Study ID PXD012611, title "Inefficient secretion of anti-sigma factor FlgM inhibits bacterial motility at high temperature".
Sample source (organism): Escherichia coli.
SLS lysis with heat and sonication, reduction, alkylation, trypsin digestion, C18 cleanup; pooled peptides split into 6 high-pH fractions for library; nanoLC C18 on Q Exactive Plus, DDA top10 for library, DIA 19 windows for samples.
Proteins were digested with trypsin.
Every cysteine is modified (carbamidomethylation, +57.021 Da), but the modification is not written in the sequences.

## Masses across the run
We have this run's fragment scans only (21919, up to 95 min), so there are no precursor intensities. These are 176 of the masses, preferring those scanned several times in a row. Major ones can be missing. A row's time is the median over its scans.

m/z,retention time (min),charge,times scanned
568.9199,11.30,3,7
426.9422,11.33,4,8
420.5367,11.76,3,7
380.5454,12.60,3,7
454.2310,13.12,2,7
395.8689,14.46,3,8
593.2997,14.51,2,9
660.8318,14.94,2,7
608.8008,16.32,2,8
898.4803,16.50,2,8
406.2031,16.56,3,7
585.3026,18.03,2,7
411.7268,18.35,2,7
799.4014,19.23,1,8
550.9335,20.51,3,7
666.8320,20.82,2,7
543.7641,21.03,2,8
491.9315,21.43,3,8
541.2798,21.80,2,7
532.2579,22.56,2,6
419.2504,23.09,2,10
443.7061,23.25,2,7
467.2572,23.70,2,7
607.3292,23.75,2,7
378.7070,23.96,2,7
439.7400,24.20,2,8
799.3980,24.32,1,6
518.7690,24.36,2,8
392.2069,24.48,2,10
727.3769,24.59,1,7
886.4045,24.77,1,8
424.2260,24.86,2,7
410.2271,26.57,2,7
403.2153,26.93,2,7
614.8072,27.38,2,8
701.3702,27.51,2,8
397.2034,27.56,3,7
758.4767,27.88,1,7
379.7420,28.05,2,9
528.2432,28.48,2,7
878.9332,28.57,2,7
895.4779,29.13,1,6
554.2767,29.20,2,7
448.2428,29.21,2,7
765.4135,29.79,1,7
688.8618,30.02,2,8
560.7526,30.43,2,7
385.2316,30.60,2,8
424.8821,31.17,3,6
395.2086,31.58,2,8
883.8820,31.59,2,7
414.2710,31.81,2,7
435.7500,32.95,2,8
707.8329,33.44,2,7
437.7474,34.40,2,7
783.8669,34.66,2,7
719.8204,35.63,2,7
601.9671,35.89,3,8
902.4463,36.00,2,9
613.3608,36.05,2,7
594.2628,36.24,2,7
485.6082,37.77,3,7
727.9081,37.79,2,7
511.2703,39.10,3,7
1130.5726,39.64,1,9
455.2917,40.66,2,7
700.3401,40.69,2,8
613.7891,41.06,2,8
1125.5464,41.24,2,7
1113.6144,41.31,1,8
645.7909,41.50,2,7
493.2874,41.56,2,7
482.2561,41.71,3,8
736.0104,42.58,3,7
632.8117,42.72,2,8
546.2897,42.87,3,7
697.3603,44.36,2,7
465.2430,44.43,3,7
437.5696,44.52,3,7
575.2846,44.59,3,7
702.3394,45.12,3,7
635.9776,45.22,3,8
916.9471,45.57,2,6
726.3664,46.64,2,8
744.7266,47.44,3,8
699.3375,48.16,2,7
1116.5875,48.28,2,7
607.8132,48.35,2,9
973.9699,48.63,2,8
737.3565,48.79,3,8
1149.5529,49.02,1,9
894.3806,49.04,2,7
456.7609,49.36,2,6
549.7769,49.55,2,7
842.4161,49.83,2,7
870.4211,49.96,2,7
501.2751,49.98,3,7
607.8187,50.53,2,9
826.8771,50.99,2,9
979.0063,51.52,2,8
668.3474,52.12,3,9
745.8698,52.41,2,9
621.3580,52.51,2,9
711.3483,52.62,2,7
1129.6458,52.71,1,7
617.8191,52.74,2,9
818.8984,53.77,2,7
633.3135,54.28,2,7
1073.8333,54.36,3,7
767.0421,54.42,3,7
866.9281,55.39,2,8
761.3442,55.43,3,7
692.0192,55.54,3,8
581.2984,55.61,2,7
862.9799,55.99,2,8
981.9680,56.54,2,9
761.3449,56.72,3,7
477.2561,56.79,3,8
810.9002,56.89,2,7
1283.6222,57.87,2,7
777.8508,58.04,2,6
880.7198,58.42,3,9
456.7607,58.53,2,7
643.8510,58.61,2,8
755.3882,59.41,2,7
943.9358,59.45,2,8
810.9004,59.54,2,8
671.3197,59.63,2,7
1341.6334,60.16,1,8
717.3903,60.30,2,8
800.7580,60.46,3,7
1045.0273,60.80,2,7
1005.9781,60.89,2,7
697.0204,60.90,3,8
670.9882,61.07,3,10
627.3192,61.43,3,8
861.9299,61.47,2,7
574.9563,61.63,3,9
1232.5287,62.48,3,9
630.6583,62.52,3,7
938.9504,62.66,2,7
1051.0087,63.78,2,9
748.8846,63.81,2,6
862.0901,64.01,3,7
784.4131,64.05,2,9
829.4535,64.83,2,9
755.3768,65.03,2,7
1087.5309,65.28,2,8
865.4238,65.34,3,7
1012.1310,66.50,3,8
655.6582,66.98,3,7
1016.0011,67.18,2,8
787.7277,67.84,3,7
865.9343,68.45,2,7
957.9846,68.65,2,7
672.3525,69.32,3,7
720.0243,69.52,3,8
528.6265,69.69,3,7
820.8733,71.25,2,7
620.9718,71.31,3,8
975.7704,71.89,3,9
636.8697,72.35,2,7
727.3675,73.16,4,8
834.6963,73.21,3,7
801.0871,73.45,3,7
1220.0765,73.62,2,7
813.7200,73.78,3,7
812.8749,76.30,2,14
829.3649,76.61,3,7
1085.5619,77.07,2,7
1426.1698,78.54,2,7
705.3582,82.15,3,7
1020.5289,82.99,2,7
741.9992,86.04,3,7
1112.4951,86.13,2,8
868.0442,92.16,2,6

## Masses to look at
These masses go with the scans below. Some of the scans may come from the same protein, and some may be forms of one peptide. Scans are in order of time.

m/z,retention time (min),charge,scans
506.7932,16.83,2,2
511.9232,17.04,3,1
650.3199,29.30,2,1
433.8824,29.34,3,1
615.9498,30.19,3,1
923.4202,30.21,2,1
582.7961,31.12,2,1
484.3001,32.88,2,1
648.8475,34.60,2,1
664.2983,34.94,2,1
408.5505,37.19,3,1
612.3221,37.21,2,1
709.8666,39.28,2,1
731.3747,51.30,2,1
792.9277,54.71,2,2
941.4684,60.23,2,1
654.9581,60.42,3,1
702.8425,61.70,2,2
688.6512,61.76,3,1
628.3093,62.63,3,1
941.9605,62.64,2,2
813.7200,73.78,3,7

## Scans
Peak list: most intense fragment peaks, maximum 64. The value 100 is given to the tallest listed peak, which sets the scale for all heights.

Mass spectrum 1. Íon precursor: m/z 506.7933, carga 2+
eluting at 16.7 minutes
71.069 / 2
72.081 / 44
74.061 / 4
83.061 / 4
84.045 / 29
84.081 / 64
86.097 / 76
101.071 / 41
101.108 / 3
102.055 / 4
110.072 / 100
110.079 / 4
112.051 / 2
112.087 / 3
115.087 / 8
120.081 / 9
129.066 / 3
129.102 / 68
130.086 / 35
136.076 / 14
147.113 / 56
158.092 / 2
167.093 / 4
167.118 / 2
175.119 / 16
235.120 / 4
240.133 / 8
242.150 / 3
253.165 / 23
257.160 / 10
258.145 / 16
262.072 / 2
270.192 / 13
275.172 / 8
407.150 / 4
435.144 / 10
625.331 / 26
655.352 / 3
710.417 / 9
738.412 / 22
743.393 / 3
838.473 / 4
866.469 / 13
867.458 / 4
Match: LRPEELQK (confident, 99%)
Ion assignments: 84.045 [imm. E-H2O]; 84.081 [imm. K-NH3]; 86.097 [imm. L/I]; 101.071 [imm. Q]; 101.108 [imm. K]; 102.055 [imm. E]; 112.087 [imm. R-NH3]; 129.102 [y1-H2O]; 130.086 [y1-NH3]; 147.113 [y1]; 240.133 [b4-NH3 2+]; 253.165 [b2-NH3]; 257.160 [y2-H2O]; 258.145 [y2-NH3]; 270.192 [b2]; 275.172 [y2]; 625.331 [b5]; 710.417 [a6]; 738.412 [b6]; 743.393 [y6]; 838.473 [a7]; 866.469 [b7]

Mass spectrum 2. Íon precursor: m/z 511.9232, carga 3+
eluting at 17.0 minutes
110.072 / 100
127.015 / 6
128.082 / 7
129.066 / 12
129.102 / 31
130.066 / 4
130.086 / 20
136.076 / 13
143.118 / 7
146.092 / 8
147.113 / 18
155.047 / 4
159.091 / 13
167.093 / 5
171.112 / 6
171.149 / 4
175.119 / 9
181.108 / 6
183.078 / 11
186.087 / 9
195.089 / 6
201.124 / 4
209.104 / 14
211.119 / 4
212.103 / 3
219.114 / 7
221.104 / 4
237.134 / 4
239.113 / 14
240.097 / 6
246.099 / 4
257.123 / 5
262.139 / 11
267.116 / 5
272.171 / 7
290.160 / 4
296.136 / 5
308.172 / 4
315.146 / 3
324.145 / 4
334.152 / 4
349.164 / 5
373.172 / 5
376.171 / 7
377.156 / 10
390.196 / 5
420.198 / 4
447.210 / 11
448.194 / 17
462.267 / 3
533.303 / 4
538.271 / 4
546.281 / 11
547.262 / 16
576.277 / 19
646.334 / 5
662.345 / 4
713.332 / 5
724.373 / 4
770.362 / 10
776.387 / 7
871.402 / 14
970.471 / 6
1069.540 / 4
Match: QQHAVVTGHWQDK (confident, 99%)
Ion assignments: 110.072 [imm. H]; 129.102 [y1-H2O]; 130.086 [y1-NH3]; 143.118 [internal-AV-CO]; 147.113 [y1]; 159.091 [imm. W]; 167.093 [internal-GH-CO]; 171.112 [internal-AV]; 181.108 [internal-HA-CO]; 195.089 [internal-GH]; 201.124 [internal-VT]; 209.104 [internal-HA]; 239.113 [b2-H2O]; 240.097 [b2-NH3]; 257.123 [b2]; 262.139 [y2]; 296.136 [internal-TGH]; 308.172 [internal-HAV]; 315.146 [internal-WQ]; 324.145 [internal-HW]; 373.172 [y3-NH3]; 376.171 [b3-H2O]; 377.156 [b3-NH3]; 390.196 [y3]; 447.210 [b4-H2O]; 448.194 [b4-NH3]; 546.281 [b5-H2O]; 547.262 [b5-NH3]; 576.277 [y4]; 646.334 [b6-NH3]; 713.332 [y5]; 770.362 [y6]; 871.402 [y7]; 970.471 [y8]; 1069.540 [y9]

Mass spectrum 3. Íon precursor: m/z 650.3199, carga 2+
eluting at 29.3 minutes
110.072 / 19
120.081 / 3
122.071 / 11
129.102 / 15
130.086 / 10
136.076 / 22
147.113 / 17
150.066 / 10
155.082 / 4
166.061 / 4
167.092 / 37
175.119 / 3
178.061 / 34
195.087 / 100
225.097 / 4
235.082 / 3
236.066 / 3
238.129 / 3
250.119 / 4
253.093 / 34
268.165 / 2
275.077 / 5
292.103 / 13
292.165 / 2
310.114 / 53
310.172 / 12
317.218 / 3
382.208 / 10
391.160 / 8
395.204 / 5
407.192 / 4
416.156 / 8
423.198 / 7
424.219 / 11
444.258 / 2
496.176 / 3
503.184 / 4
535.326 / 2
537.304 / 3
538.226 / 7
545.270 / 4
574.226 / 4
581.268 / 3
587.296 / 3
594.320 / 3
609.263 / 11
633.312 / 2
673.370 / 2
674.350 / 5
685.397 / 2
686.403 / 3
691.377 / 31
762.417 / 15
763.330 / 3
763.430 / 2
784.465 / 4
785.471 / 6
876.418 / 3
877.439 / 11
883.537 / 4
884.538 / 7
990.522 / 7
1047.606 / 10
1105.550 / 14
Match: GHDIDAPGLNYK (confident, 99%)
Ion assignments: 110.072 [imm. H]; 129.102 [y1-H2O]; 130.086 [y1-NH3]; 136.076 [imm. Y]; 147.113 [y1]; 155.082 [internal-PG]; 167.092 [a2]; 195.087 [b2]; 225.097 [internal-HD-CO]; 253.093 [internal-HD]; 268.165 [internal-PGL]; 292.103 [b3-H2O]; 292.165 [y2-H2O]; 310.114 [b3]; 310.172 [y2]; 382.208 [internal-PGLN]; 395.204 [a4]; 407.192 [y3-NH3]; 423.198 [b4]; 424.219 [y3]; 537.304 [y4]; 538.226 [b5]; 545.270 [internal-PGLNY]; 581.268 [a6]; 594.320 [y5]; 609.263 [b6]; 674.350 [y6-NH3]; 691.377 [y6]; 762.417 [y7]; 763.330 [b8]; 876.418 [b9]; 877.439 [y8]; 990.522 [y9]; 1105.550 [y10]

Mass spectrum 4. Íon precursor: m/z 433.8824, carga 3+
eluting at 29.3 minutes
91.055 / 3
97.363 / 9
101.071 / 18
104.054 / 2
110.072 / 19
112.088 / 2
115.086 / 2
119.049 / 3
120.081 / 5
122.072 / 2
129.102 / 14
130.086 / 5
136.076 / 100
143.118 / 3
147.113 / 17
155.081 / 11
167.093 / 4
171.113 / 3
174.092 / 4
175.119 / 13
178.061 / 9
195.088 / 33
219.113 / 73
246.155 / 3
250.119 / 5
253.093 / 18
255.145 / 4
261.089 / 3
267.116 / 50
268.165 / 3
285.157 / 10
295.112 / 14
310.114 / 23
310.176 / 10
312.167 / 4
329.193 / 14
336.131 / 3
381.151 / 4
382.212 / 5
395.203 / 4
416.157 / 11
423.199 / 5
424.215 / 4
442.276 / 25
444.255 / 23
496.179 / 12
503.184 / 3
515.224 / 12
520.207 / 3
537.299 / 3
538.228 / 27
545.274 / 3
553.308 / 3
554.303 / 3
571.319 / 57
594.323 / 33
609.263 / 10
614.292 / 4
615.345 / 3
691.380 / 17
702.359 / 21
The same neutral mass as scan 3, at another charge and at about the same time. Recurring here: scan 3's b5, b6, y1, y2, y3, y4, y5 and y6.
Match: GHDIDAPGLNYK (confident, 99%)
Ion assignments: 110.072 [imm. H]; 129.102 [y1-H2O]; 130.086 [y1-NH3]; 136.076 [imm. Y]; 147.113 [y1]; 167.093 [a2]; 195.088 [b2]; 268.165 [internal-PGL]; 285.157 [internal-GLN]; 310.114 [b3]; 310.176 [y2]; 395.203 [a4]; 423.199 [b4]; 424.215 [y3]; 537.299 [y4]; 538.228 [b5]; 545.274 [internal-PGLNY]; 594.323 [y5]; 609.263 [b6]; 691.380 [y6]
Probable co-eluting peptide: YMELGPR, charge 2, m/z 433.22; its peaks: 175.119 [y1]; 295.112 [b2]; 329.193 [y3]; 442.276 [y4]; 571.319 [y5]; 702.359 [y6]

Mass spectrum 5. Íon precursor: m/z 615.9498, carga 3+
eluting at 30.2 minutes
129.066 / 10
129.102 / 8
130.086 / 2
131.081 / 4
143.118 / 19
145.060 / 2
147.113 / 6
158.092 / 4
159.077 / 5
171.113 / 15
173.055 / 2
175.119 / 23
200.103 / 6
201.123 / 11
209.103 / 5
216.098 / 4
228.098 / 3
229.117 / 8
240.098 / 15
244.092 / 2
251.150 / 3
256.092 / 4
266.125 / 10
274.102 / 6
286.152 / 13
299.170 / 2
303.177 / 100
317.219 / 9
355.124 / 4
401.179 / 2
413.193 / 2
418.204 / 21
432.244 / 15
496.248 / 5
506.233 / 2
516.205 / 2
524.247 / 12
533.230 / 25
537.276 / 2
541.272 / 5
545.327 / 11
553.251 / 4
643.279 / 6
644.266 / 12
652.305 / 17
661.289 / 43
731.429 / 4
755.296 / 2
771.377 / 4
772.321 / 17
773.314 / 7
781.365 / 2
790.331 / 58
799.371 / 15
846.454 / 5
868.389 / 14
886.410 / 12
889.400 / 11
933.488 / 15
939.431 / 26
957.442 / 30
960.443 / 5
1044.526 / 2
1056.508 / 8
Match: DGTIHQFSAVEQDDQR (confident, 99%)
Ion assignments: 131.081 [internal-GT-CO]; 143.118 [internal-AV-CO]; 145.060 [a2]; 158.092 [y1-NH3]; 159.077 [internal-GT]; 171.113 [internal-AV]; 173.055 [b2]; 175.119 [y1]; 201.123 [internal-VE-CO]; 216.098 [internal-QD-CO]; 229.117 [internal-VE]; 244.092 [internal-QD]; 251.150 [internal-IH]; 256.092 [b3-H2O]; 266.125 [internal-HQ]; 274.102 [b3]; 286.152 [y2-NH3]; 303.177 [y2]; 401.179 [y3-NH3]; 413.193 [internal-HQF]; 418.204 [y3]; 496.248 [a5]; 506.233 [b5-H2O]; 516.205 [y4-NH3]; 524.247 [b5]; 533.230 [y4]; 643.279 [y5-H2O]; 644.266 [y5-NH3]; 652.305 [b6]; 661.289 [y5]; 771.377 [a7]; 772.321 [y6-H2O]; 781.365 [b7-H2O]; 790.331 [y6]; 799.371 [b7]; 868.389 [b8-H2O]; 886.410 [b8]; 889.400 [y7]; 939.431 [b9-H2O]; 957.442 [b9]; 960.443 [y8]; 1056.508 [b10]

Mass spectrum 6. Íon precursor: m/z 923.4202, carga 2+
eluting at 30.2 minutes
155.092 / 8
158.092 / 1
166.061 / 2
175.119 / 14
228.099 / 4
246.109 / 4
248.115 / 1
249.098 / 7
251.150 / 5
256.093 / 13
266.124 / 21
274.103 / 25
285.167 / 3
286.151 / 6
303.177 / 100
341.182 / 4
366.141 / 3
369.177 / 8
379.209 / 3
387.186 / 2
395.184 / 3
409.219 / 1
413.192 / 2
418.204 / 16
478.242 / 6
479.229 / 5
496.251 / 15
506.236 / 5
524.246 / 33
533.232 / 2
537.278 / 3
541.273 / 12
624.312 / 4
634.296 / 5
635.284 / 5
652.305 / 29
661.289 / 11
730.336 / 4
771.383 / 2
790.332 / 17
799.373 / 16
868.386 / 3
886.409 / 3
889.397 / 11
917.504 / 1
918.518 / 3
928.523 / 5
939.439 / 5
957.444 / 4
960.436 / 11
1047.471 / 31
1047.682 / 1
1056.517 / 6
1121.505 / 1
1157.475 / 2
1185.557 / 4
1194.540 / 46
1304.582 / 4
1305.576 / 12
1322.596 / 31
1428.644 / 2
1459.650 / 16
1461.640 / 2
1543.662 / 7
Same neutral mass as scan 5, in a different charge state and at about the same time. Recurring here: scan 5's y1, y2, y3, y4, y5, y6, y7 and y8.
Match: DGTIHQFSAVEQDDQR (confident, 99%)
Ion assignments: 158.092 [y1-NH3]; 175.119 [y1]; 246.109 [a3]; 251.150 [internal-IH]; 256.093 [b3-H2O]; 266.124 [internal-HQ]; 274.103 [b3]; 285.167 [y2-H2O]; 286.151 [y2-NH3]; 303.177 [y2]; 369.177 [b4-H2O]; 379.209 [internal-IHQ]; 387.186 [b4]; 409.219 [internal-GTIH]; 413.192 [internal-HQF]; 418.204 [y3]; 479.229 [b9 2+]; 496.251 [a5]; 506.236 [b5-H2O]; 524.246 [b5]; 533.232 [y4]; 624.312 [a6]; 634.296 [b6-H2O]; 635.284 [b6-NH3]; 652.305 [b6]; 661.289 [y5]; 730.336 [y12 2+]; 771.383 [a7]; 790.332 [y6]; 799.373 [b7]; 868.386 [b8-H2O]; 886.409 [b8]; 889.397 [y7]; 939.439 [b9-H2O]; 957.444 [b9]; 960.436 [y8]; 1047.471 [y9]; 1056.517 [b10]; 1185.557 [b11]; 1194.540 [y10]; 1304.582 [y11-H2O]; 1305.576 [y11-NH3]; 1322.596 [y11]; 1428.644 [b13]; 1459.650 [y12]; 1543.662 [b14]

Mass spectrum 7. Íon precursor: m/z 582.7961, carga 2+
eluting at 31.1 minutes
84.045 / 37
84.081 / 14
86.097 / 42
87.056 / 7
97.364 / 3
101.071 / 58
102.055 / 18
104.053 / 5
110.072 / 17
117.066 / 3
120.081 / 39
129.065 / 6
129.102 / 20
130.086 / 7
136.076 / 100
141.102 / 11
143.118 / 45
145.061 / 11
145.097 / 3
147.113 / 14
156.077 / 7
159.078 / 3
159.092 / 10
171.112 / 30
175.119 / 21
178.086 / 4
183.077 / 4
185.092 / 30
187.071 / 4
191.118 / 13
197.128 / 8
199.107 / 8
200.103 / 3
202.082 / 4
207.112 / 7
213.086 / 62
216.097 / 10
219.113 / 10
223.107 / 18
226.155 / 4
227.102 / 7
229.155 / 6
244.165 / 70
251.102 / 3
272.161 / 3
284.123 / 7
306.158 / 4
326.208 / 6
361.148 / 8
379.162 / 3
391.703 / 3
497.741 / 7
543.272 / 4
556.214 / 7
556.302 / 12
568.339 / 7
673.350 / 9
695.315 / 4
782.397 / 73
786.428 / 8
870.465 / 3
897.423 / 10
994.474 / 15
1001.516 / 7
Match: VAPDPEHLMR (confident, 99%)
Ion assignments: 84.045 [imm. E-H2O]; 86.097 [imm. L/I]; 102.055 [imm. E]; 104.053 [imm. M]; 110.072 [imm. H]; 143.118 [a2]; 171.112 [b2]; 175.119 [y1]; 284.123 [internal-APD]; 306.158 [y2]; 391.703 [y6 2+]; 497.741 [y8 2+]; 556.302 [y4]; 782.397 [y6]; 897.423 [y7]; 994.474 [y8]

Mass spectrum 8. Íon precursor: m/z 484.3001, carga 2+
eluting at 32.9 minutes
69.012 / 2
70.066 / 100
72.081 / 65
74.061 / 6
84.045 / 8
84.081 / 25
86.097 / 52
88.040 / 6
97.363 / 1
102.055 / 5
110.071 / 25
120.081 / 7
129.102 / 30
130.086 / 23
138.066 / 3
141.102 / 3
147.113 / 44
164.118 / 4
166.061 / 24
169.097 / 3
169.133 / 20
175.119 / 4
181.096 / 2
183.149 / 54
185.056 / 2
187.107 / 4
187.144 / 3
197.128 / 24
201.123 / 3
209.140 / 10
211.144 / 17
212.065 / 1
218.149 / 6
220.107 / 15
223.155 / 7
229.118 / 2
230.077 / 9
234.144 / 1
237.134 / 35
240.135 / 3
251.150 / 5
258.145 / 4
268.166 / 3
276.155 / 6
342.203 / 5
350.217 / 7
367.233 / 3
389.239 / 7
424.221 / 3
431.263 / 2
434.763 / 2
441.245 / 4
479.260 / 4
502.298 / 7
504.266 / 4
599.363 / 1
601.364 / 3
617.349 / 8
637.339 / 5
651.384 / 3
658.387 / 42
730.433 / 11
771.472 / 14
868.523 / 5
Match: VPIGVANVAK (confident, 99%)
Ion assignments: 70.066 [imm. P]; 72.081 [imm. V]; 84.081 [imm. K-NH3]; 86.097 [imm. L/I]; 129.102 [y1-H2O]; 130.086 [y1-NH3]; 147.113 [y1]; 169.133 [a2]; 183.149 [internal-PI-CO]; 197.128 [b2]; 201.123 [y2-NH3]; 211.144 [internal-PI]; 218.149 [y2]; 268.166 [internal-PIG]; 367.233 [b4]; 431.263 [y4]; 434.763 [y9 2+]; 502.298 [y5]; 601.364 [y6]; 651.384 [b7]; 658.387 [y7]; 771.472 [y8]; 868.523 [y9]

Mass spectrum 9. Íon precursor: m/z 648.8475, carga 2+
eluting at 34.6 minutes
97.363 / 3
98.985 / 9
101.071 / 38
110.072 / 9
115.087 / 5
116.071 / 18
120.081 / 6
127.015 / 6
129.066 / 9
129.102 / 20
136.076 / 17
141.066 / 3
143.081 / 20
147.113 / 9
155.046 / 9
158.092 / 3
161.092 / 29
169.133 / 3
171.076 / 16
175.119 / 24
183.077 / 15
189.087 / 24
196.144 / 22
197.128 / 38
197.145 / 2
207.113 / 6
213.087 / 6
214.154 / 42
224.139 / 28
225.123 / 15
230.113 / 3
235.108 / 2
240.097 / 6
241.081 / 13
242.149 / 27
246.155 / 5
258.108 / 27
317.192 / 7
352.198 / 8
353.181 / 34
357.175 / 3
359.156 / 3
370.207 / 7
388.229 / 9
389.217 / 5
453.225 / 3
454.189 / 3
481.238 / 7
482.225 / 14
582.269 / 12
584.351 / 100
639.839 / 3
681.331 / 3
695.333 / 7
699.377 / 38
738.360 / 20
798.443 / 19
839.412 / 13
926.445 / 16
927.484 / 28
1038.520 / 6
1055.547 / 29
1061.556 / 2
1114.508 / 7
Match: QLQEVDPVAAAR (confident, 99%)
Ion assignments: 101.071 [a1]; 115.087 [internal-AA-CO]; 143.081 [internal-AA]; 158.092 [y1-NH3]; 169.133 [internal-PV-CO]; 175.119 [y1]; 197.128 [internal-PV]; 213.087 [internal-DP]; 214.154 [a2]; 224.139 [b2-H2O]; 225.123 [b2-NH3]; 230.113 [internal-QE-CO]; 240.097 [internal-QE-H2O]; 242.149 [b2]; 246.155 [y2]; 258.108 [internal-QE]; 317.192 [y3]; 352.198 [b3-H2O]; 353.181 [b3-NH3]; 357.175 [internal-QEV]; 370.207 [b3]; 388.229 [y4]; 481.238 [b4-H2O]; 482.225 [b4-NH3]; 584.351 [y6]; 639.839 [prec-H2O 2+]; 695.333 [b6-H2O]; 699.377 [y7]; 798.443 [y8]; 927.484 [y9]; 1038.520 [y10-NH3]; 1055.547 [y10]

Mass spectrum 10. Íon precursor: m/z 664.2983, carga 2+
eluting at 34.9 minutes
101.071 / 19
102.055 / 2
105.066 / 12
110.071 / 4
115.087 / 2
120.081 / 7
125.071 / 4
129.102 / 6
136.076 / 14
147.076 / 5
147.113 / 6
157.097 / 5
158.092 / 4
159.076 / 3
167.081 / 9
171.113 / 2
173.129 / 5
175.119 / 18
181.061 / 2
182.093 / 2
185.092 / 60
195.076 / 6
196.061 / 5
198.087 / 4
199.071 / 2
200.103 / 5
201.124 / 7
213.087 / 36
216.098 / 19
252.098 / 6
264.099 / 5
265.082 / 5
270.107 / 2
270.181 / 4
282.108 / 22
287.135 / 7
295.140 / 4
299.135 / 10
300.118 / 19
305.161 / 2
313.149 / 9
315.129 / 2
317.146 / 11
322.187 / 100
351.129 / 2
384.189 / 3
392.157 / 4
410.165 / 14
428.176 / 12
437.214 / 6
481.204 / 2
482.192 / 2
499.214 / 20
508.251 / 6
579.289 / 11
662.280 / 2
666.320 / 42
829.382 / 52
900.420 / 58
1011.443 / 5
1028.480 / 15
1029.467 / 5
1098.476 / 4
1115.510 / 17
Match: DPSQAYSAADFR (confident, 99%)
Ion assignments: 101.071 [imm. Q]; 120.081 [imm. F]; 136.076 [imm. Y]; 158.092 [y1-NH3]; 159.076 [internal-SA]; 175.119 [y1]; 185.092 [a2]; 195.076 [b2-H2O]; 198.087 [internal-SQ-H2O]; 200.103 [internal-QA]; 213.087 [b2]; 216.098 [internal-SQ]; 282.108 [b3-H2O]; 287.135 [internal-SQA]; 295.140 [internal-PSQ-H2O]; 300.118 [b3]; 305.161 [y2-NH3]; 313.149 [internal-PSQ]; 322.187 [y2]; 384.189 [internal-PSQA]; 410.165 [b4-H2O]; 428.176 [b4]; 437.214 [y3]; 481.204 [b5-H2O]; 482.192 [b5-NH3]; 499.214 [b5]; 508.251 [y4]; 579.289 [y5]; 662.280 [b6]; 666.320 [y6]; 829.382 [y7]; 900.420 [y8]; 1011.443 [y9-NH3]; 1028.480 [y9]; 1098.476 [y10-NH3]; 1115.510 [y10]

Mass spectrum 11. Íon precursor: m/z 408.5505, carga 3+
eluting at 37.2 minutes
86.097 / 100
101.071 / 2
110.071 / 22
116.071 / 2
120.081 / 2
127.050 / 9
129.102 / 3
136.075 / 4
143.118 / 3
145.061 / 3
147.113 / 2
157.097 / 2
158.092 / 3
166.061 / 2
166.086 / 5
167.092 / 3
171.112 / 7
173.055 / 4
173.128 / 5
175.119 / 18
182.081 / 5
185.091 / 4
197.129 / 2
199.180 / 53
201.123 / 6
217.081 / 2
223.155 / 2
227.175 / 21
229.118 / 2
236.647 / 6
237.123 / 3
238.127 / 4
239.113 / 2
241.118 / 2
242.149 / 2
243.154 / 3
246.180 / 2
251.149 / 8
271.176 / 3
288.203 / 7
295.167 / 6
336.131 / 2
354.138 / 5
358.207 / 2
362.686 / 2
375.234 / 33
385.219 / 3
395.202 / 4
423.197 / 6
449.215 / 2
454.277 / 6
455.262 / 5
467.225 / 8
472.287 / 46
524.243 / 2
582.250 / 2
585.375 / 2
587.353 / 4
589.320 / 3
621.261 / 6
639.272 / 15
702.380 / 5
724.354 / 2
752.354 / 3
Match: GDLHTDLPSIR (confident, 99%)
Ion assignments: 86.097 [imm. L/I]; 110.071 [imm. H]; 145.061 [a2]; 157.097 [internal-PS-CO]; 158.092 [y1-NH3]; 173.055 [b2]; 173.128 [internal-SI-CO]; 175.119 [y1]; 185.091 [internal-PS]; 201.123 [internal-SI]; 217.081 [internal-TD]; 223.155 [internal-LH-CO]; 229.118 [internal-DL]; 236.647 [y4 2+]; 239.113 [internal-HT]; 251.149 [internal-LH]; 271.176 [y2-NH3]; 288.203 [y2]; 336.131 [internal-HTD-H2O]; 354.138 [internal-HTD]; 358.207 [y3-NH3]; 375.234 [y3]; 395.202 [a4]; 423.197 [b4]; 454.277 [y4-H2O]; 455.262 [y4-NH3]; 467.225 [internal-DLHT]; 472.287 [y4]; 524.243 [b5]; 585.375 [y5]; 621.261 [b6-H2O]; 639.272 [b6]; 752.354 [b7]

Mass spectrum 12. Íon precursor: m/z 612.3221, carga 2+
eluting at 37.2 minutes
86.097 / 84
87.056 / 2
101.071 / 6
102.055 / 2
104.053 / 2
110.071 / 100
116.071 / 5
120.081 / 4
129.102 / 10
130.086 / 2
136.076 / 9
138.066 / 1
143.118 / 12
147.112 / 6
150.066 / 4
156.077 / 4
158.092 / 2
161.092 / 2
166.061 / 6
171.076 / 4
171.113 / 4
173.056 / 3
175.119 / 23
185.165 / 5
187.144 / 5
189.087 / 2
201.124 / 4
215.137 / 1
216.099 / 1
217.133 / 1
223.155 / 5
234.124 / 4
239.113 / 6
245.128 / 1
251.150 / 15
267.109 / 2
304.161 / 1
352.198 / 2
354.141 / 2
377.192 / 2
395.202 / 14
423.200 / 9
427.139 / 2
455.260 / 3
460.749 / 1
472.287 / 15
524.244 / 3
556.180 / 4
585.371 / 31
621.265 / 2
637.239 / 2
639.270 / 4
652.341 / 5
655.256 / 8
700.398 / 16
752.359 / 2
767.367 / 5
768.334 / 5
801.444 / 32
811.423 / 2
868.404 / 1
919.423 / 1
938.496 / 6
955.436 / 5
The same neutral mass as scan 11, at another charge and at about the same time. The peaks in common include scan 11's b2, b4, b5, b6, b7, y1, y4 and y5.
Match: GDLHTDLPSIR (confident, 99%)
Ion assignments: 86.097 [imm. L/I]; 110.071 [imm. H]; 158.092 [y1-NH3]; 173.056 [b2]; 175.119 [y1]; 201.124 [internal-SI]; 223.155 [internal-LH-CO]; 239.113 [internal-HT]; 251.150 [internal-LH]; 352.198 [internal-LHT]; 354.141 [internal-HTD]; 395.202 [a4]; 423.200 [b4]; 455.260 [y4-NH3]; 460.749 [y8-H2O 2+]; 472.287 [y4]; 524.244 [b5]; 585.371 [y5]; 621.265 [b6-H2O]; 639.270 [b6]; 700.398 [y6]; 752.359 [b7]; 801.444 [y7]; 938.496 [y8]

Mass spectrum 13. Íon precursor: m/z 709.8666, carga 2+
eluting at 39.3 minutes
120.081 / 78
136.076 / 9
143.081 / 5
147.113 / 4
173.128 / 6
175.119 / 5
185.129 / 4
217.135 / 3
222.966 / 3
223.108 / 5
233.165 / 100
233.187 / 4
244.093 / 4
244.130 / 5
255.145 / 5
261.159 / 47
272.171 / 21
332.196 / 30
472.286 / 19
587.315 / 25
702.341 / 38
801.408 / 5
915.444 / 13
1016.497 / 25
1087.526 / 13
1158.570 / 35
Match: FIAATNVN[Deamidated]DTVPR (confident, 99%)
Ion assignments: 120.081 [imm. F]; 143.081 [internal-AA]; 175.119 [y1]; 185.129 [internal-IA]; 233.165 [a2]; 244.130 [internal-AAT]; 255.145 [y2-NH3]; 261.159 [b2]; 272.171 [y2]; 332.196 [b3]; 472.286 [y4]; 587.315 [y5]; 702.341 [y6]; 801.408 [y7]; 915.444 [y8]; 1016.497 [y9]; 1087.526 [y10]; 1158.570 [y11]

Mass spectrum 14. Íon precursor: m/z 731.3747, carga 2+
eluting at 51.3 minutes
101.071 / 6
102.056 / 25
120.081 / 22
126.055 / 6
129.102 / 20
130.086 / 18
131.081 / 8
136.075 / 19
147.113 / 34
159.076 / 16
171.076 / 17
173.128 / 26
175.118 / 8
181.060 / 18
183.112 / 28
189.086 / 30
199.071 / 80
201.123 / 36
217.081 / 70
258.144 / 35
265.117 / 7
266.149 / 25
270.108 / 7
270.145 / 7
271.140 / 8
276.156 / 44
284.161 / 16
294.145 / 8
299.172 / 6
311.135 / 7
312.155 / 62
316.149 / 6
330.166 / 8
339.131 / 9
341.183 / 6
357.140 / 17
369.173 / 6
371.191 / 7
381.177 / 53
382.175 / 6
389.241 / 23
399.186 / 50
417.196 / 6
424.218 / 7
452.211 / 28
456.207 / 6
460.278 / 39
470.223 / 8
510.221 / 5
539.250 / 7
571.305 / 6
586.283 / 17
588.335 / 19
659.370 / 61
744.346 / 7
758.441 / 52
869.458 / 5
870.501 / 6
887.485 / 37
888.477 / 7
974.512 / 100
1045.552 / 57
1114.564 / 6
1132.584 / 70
Match: ESLSASEVAQAIEK (confident, 99%)
Ion assignments: 101.071 [imm. Q]; 102.056 [a1]; 129.102 [y1-H2O]; 130.086 [y1-NH3]; 131.081 [internal-SA-CO]; 147.113 [y1]; 159.076 [internal-SA]; 173.128 [internal-SL-CO]; 183.112 [internal-SL-H2O]; 189.086 [a2]; 199.071 [b2-H2O]; 201.123 [internal-SL]; 217.081 [b2]; 258.144 [y2-H2O]; 271.140 [internal-AQA]; 276.156 [y2]; 299.172 [internal-VAQ]; 312.155 [b3-H2O]; 316.149 [internal-SEV]; 330.166 [b3]; 389.241 [y3]; 399.186 [b4-H2O]; 417.196 [b4]; 460.278 [y4]; 470.223 [b5-H2O]; 571.305 [y5-NH3]; 588.335 [y5]; 659.370 [y6]; 758.441 [y7]; 887.485 [y8]; 974.512 [y9]; 1045.552 [y10]; 1114.564 [y11-H2O]; 1132.584 [y11]

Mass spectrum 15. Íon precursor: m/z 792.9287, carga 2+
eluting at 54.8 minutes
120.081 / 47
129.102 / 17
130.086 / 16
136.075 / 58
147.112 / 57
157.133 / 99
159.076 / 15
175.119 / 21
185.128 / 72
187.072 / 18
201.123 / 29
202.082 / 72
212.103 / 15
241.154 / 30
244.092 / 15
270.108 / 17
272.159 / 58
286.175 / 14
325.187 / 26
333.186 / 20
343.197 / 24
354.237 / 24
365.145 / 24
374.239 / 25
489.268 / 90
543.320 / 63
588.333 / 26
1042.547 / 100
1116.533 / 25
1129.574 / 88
Match: ALTGLSPDEIVN[Deamidated]QVK (confident, 98%)
Ion assignments: 129.102 [y1-H2O]; 130.086 [y1-NH3]; 147.112 [y1]; 157.133 [a2]; 159.076 [internal-TG]; 185.128 [b2]; 201.123 [internal-LS]; 244.092 [internal-N[Deamidated]Q]; 272.159 [internal-LTG]; 286.175 [b3]; 325.187 [b4-H2O]; 343.197 [b4]; 374.239 [y3]; 489.268 [y4]; 543.320 [b6]; 588.333 [y5]; 1042.547 [y9]; 1129.574 [y10]

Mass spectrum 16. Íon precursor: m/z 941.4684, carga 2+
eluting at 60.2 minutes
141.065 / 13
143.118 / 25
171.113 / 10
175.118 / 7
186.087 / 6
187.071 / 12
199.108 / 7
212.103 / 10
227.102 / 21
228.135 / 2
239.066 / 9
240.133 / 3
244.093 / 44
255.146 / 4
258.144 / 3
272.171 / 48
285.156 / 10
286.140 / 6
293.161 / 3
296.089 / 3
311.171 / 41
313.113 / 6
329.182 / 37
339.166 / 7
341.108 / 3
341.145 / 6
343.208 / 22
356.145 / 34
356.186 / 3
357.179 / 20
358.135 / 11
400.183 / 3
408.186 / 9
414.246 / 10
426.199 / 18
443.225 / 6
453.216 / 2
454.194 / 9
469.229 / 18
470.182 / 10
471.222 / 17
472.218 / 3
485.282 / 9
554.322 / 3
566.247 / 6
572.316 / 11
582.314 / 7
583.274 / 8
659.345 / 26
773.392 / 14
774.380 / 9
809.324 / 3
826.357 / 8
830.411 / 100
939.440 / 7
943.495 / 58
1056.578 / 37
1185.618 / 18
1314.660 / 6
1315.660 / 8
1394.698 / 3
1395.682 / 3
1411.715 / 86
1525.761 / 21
Match: ADGINPEELLGNSSAAAPR (confident, 99%)
Ion assignments: 143.118 [internal-GI-CO]; 171.113 [internal-GI]; 175.118 [y1]; 187.071 [b2]; 199.108 [internal-PE-CO]; 212.103 [internal-NP]; 227.102 [internal-PE]; 228.135 [internal-IN]; 240.133 [internal-AAP]; 244.093 [b3]; 255.146 [y2-NH3]; 272.171 [y2]; 285.156 [internal-GIN]; 286.140 [internal-DGI]; 311.171 [internal-AAAP]; 329.182 [a4]; 339.166 [b4-H2O]; 341.145 [internal-NPE]; 343.208 [y3]; 356.145 [internal-PEE]; 357.179 [b4]; 400.183 [internal-DGIN]; 414.246 [y4]; 443.225 [a5]; 454.194 [b5-NH3]; 469.229 [internal-PEEL]; 471.222 [b5]; 485.282 [y5]; 572.316 [y6]; 582.314 [internal-PEELL]; 659.345 [y7]; 773.392 [y8]; 809.324 [b8-NH3]; 826.357 [b8]; 830.411 [y9]; 939.440 [b9]; 943.495 [y10]; 1056.578 [y11]; 1185.618 [y12]; 1314.660 [y13]; 1315.660 [y13 M+1]; 1394.698 [y14-NH3]; 1411.715 [y14]; 1525.761 [y15]

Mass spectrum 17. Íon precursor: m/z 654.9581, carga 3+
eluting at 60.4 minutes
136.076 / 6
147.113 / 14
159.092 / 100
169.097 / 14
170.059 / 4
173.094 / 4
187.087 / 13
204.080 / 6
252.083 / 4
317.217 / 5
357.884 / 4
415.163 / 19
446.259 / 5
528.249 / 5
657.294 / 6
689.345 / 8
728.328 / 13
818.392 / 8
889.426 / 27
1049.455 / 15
Match: unassigned

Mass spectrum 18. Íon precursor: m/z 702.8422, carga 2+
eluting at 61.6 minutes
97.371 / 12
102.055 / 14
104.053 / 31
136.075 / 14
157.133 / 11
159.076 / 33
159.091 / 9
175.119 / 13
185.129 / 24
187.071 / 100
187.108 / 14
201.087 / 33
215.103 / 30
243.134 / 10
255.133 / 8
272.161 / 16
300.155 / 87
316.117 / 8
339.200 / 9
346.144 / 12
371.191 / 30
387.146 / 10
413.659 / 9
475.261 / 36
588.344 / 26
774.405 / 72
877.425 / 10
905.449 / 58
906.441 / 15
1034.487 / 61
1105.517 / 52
Match: DALAEMADITAAGR (confident, 99%)
Ion assignments: 102.055 [imm. E]; 104.053 [imm. M]; 157.133 [internal-AL-CO]; 159.076 [a2]; 175.119 [y1]; 185.129 [internal-AL]; 187.071 [b2]; 201.087 [internal-AE]; 272.161 [a3]; 300.155 [b3]; 371.191 [b4]; 475.261 [y5]; 588.344 [y6]; 774.405 [y8]; 905.449 [y9]; 1034.487 [y10]; 1105.517 [y11]

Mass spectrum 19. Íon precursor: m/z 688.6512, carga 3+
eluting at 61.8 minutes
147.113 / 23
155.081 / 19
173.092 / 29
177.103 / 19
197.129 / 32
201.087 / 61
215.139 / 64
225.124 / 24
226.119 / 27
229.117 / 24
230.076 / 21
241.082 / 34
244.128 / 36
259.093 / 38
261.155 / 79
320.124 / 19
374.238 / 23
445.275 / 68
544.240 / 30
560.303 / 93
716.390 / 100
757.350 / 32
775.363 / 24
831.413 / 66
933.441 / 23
Match: none found

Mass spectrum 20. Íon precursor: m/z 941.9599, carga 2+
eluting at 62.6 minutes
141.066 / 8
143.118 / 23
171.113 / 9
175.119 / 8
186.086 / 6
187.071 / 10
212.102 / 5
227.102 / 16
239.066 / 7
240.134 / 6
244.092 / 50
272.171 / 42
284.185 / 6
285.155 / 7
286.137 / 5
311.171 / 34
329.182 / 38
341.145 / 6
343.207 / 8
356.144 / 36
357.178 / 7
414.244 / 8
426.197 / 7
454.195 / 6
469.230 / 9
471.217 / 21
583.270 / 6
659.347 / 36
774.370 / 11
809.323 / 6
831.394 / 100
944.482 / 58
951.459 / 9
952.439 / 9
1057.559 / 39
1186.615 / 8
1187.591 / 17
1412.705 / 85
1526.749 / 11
Compared with scan 16, the neutral mass is about 0.98 Da heavier. Recurring here: scan 16's b3, b4, b5, y1, y2, y3, y4 and y7. Shifted by that mass: that scan's y8 to 774.370, y9 to 831.394, y10 to 944.482, y11 to 1057.559, y12 to 1186.615.
Match: ADGINPEELLGN[Deamidated]SSAAAPR (confident, 99%)
Ion assignments: 143.118 [internal-GI-CO]; 171.113 [internal-GI]; 175.119 [y1]; 187.071 [b2]; 212.102 [internal-NP]; 227.102 [internal-PE]; 240.134 [internal-AAP]; 244.092 [b3]; 272.171 [y2]; 285.155 [internal-GIN]; 286.137 [internal-DGI]; 311.171 [internal-AAAP]; 329.182 [a4]; 341.145 [internal-NPE]; 343.207 [y3]; 356.144 [internal-PEE]; 357.178 [b4]; 414.244 [y4]; 454.195 [b5-NH3]; 469.230 [internal-PEEL]; 471.217 [b5]; 659.347 [y7]; 774.370 [y8]; 809.323 [b8-NH3]; 831.394 [y9]; 944.482 [y10]; 1057.559 [y11]; 1186.615 [y12]; 1412.705 [y14]; 1526.749 [y15]

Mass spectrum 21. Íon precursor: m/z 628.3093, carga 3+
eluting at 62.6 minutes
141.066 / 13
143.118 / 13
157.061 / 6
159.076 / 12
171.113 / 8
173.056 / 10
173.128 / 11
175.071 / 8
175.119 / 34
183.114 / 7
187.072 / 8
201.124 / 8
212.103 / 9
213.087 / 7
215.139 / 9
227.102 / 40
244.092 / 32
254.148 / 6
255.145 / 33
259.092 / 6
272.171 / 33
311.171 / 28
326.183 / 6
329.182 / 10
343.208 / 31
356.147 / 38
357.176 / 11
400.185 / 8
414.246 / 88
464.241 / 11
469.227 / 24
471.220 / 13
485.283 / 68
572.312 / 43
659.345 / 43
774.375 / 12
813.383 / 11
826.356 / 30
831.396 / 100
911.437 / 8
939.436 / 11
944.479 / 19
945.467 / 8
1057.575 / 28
The same neutral mass as scan 20, at another charge and at about the same time. Recurring here: that scan's y1, y2, y3, y4, y7, y8, y9 and y10.
Match: ADGINPEELLGN[Deamidated]SSAAAPR (confident, 99%)
Ion assignments: 143.118 [internal-GI-CO]; 157.061 [internal-SS-H2O]; 159.076 [a2]; 171.113 [internal-GI]; 173.056 [internal-DG]; 175.071 [internal-SS]; 175.119 [y1]; 187.072 [b2]; 212.103 [internal-NP]; 227.102 [internal-PE]; 244.092 [b3]; 255.145 [y2-NH3]; 259.092 [internal-EE]; 272.171 [y2]; 311.171 [internal-AAAP]; 326.183 [y3-NH3]; 329.182 [a4]; 343.208 [y3]; 356.147 [internal-PEE]; 357.176 [b4]; 400.185 [internal-DGIN]; 414.246 [y4]; 469.227 [internal-PEEL]; 471.220 [b5]; 485.283 [y5]; 572.312 [y6]; 659.345 [y7]; 774.375 [y8]; 813.383 [y9-H2O]; 826.356 [b8]; 831.396 [y9]; 939.436 [b9]; 944.479 [y10]

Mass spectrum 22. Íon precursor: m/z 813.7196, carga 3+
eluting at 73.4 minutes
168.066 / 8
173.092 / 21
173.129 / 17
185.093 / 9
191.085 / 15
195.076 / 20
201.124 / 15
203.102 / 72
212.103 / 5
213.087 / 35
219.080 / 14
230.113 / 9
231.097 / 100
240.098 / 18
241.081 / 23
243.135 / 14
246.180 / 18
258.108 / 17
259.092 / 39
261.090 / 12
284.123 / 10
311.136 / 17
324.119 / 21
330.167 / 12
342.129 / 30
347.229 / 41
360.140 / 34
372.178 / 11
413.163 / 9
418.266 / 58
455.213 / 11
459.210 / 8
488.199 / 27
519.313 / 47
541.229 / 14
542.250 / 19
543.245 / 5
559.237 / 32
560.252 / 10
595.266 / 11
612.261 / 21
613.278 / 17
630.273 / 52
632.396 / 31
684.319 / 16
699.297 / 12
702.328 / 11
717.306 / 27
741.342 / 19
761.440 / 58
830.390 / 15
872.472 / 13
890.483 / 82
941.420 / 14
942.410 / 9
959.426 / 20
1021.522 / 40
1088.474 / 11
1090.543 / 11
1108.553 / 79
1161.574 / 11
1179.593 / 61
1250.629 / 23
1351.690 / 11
Match: unidentified

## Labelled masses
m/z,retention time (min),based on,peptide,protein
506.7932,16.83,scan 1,LRPEELQK,parC
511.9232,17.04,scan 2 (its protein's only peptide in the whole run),QQHAVVTGHWQDK,araA (rests on one peptide)
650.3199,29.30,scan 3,GHDIDAPGLNYK,parC
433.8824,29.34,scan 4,GHDIDAPGLNYK,parC
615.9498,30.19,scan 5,DGTIHQFSAVEQDDQR,lolA
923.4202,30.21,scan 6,DGTIHQFSAVEQDDQR,lolA
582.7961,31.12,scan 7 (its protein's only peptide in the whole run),VAPDPEHLMR,ychJ (rests on one peptide)
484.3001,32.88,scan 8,VPIGVANVAK,garK
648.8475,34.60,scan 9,QLQEVDPVAAAR,miaA
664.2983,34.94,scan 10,DPSQAYSAADFR,miaA
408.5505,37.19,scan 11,GDLHTDLPSIR,miaA
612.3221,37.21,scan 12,GDLHTDLPSIR,miaA
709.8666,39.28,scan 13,FIAATNVN[Deamidated]DTVPR,thrC
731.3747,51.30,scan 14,ESLSASEVAQAIEK,garK
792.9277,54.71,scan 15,ALTGLSPDEIVN[Deamidated]QVK,nuoF
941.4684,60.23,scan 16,ADGINPEELLGNSSAAAPR,stpA
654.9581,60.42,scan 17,unknown,-
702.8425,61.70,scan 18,DALAEMADITAAGR,miaA
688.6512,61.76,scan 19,unknown,-
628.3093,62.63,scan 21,ADGINPEELLGN[Deamidated]SSAAAPR,stpA
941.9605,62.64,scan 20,ADGINPEELLGN[Deamidated]SSAAAPR,stpA
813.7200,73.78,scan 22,unknown,-

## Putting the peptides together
- Scans 1, 3 and 4: 2 peptides of DNA topoisomerase 4 subunit A (parC, P0AFI3). These scans cover residues 515-526 and 709-716 of its 752 residues.
- Scans 8 and 14: 2 peptides of Glycerate 2-kinase (garK, P23524). These scans cover residues 12-25 and 304-313 of its 381 residues.
- Scans 9, 10, 11, 12 and 18: 4 peptides of tRNA dimethylallyltransferase (miaA, P16384). These scans cover residues 74-85, 87-100, 148-159 and 237-247 of its 316 residues.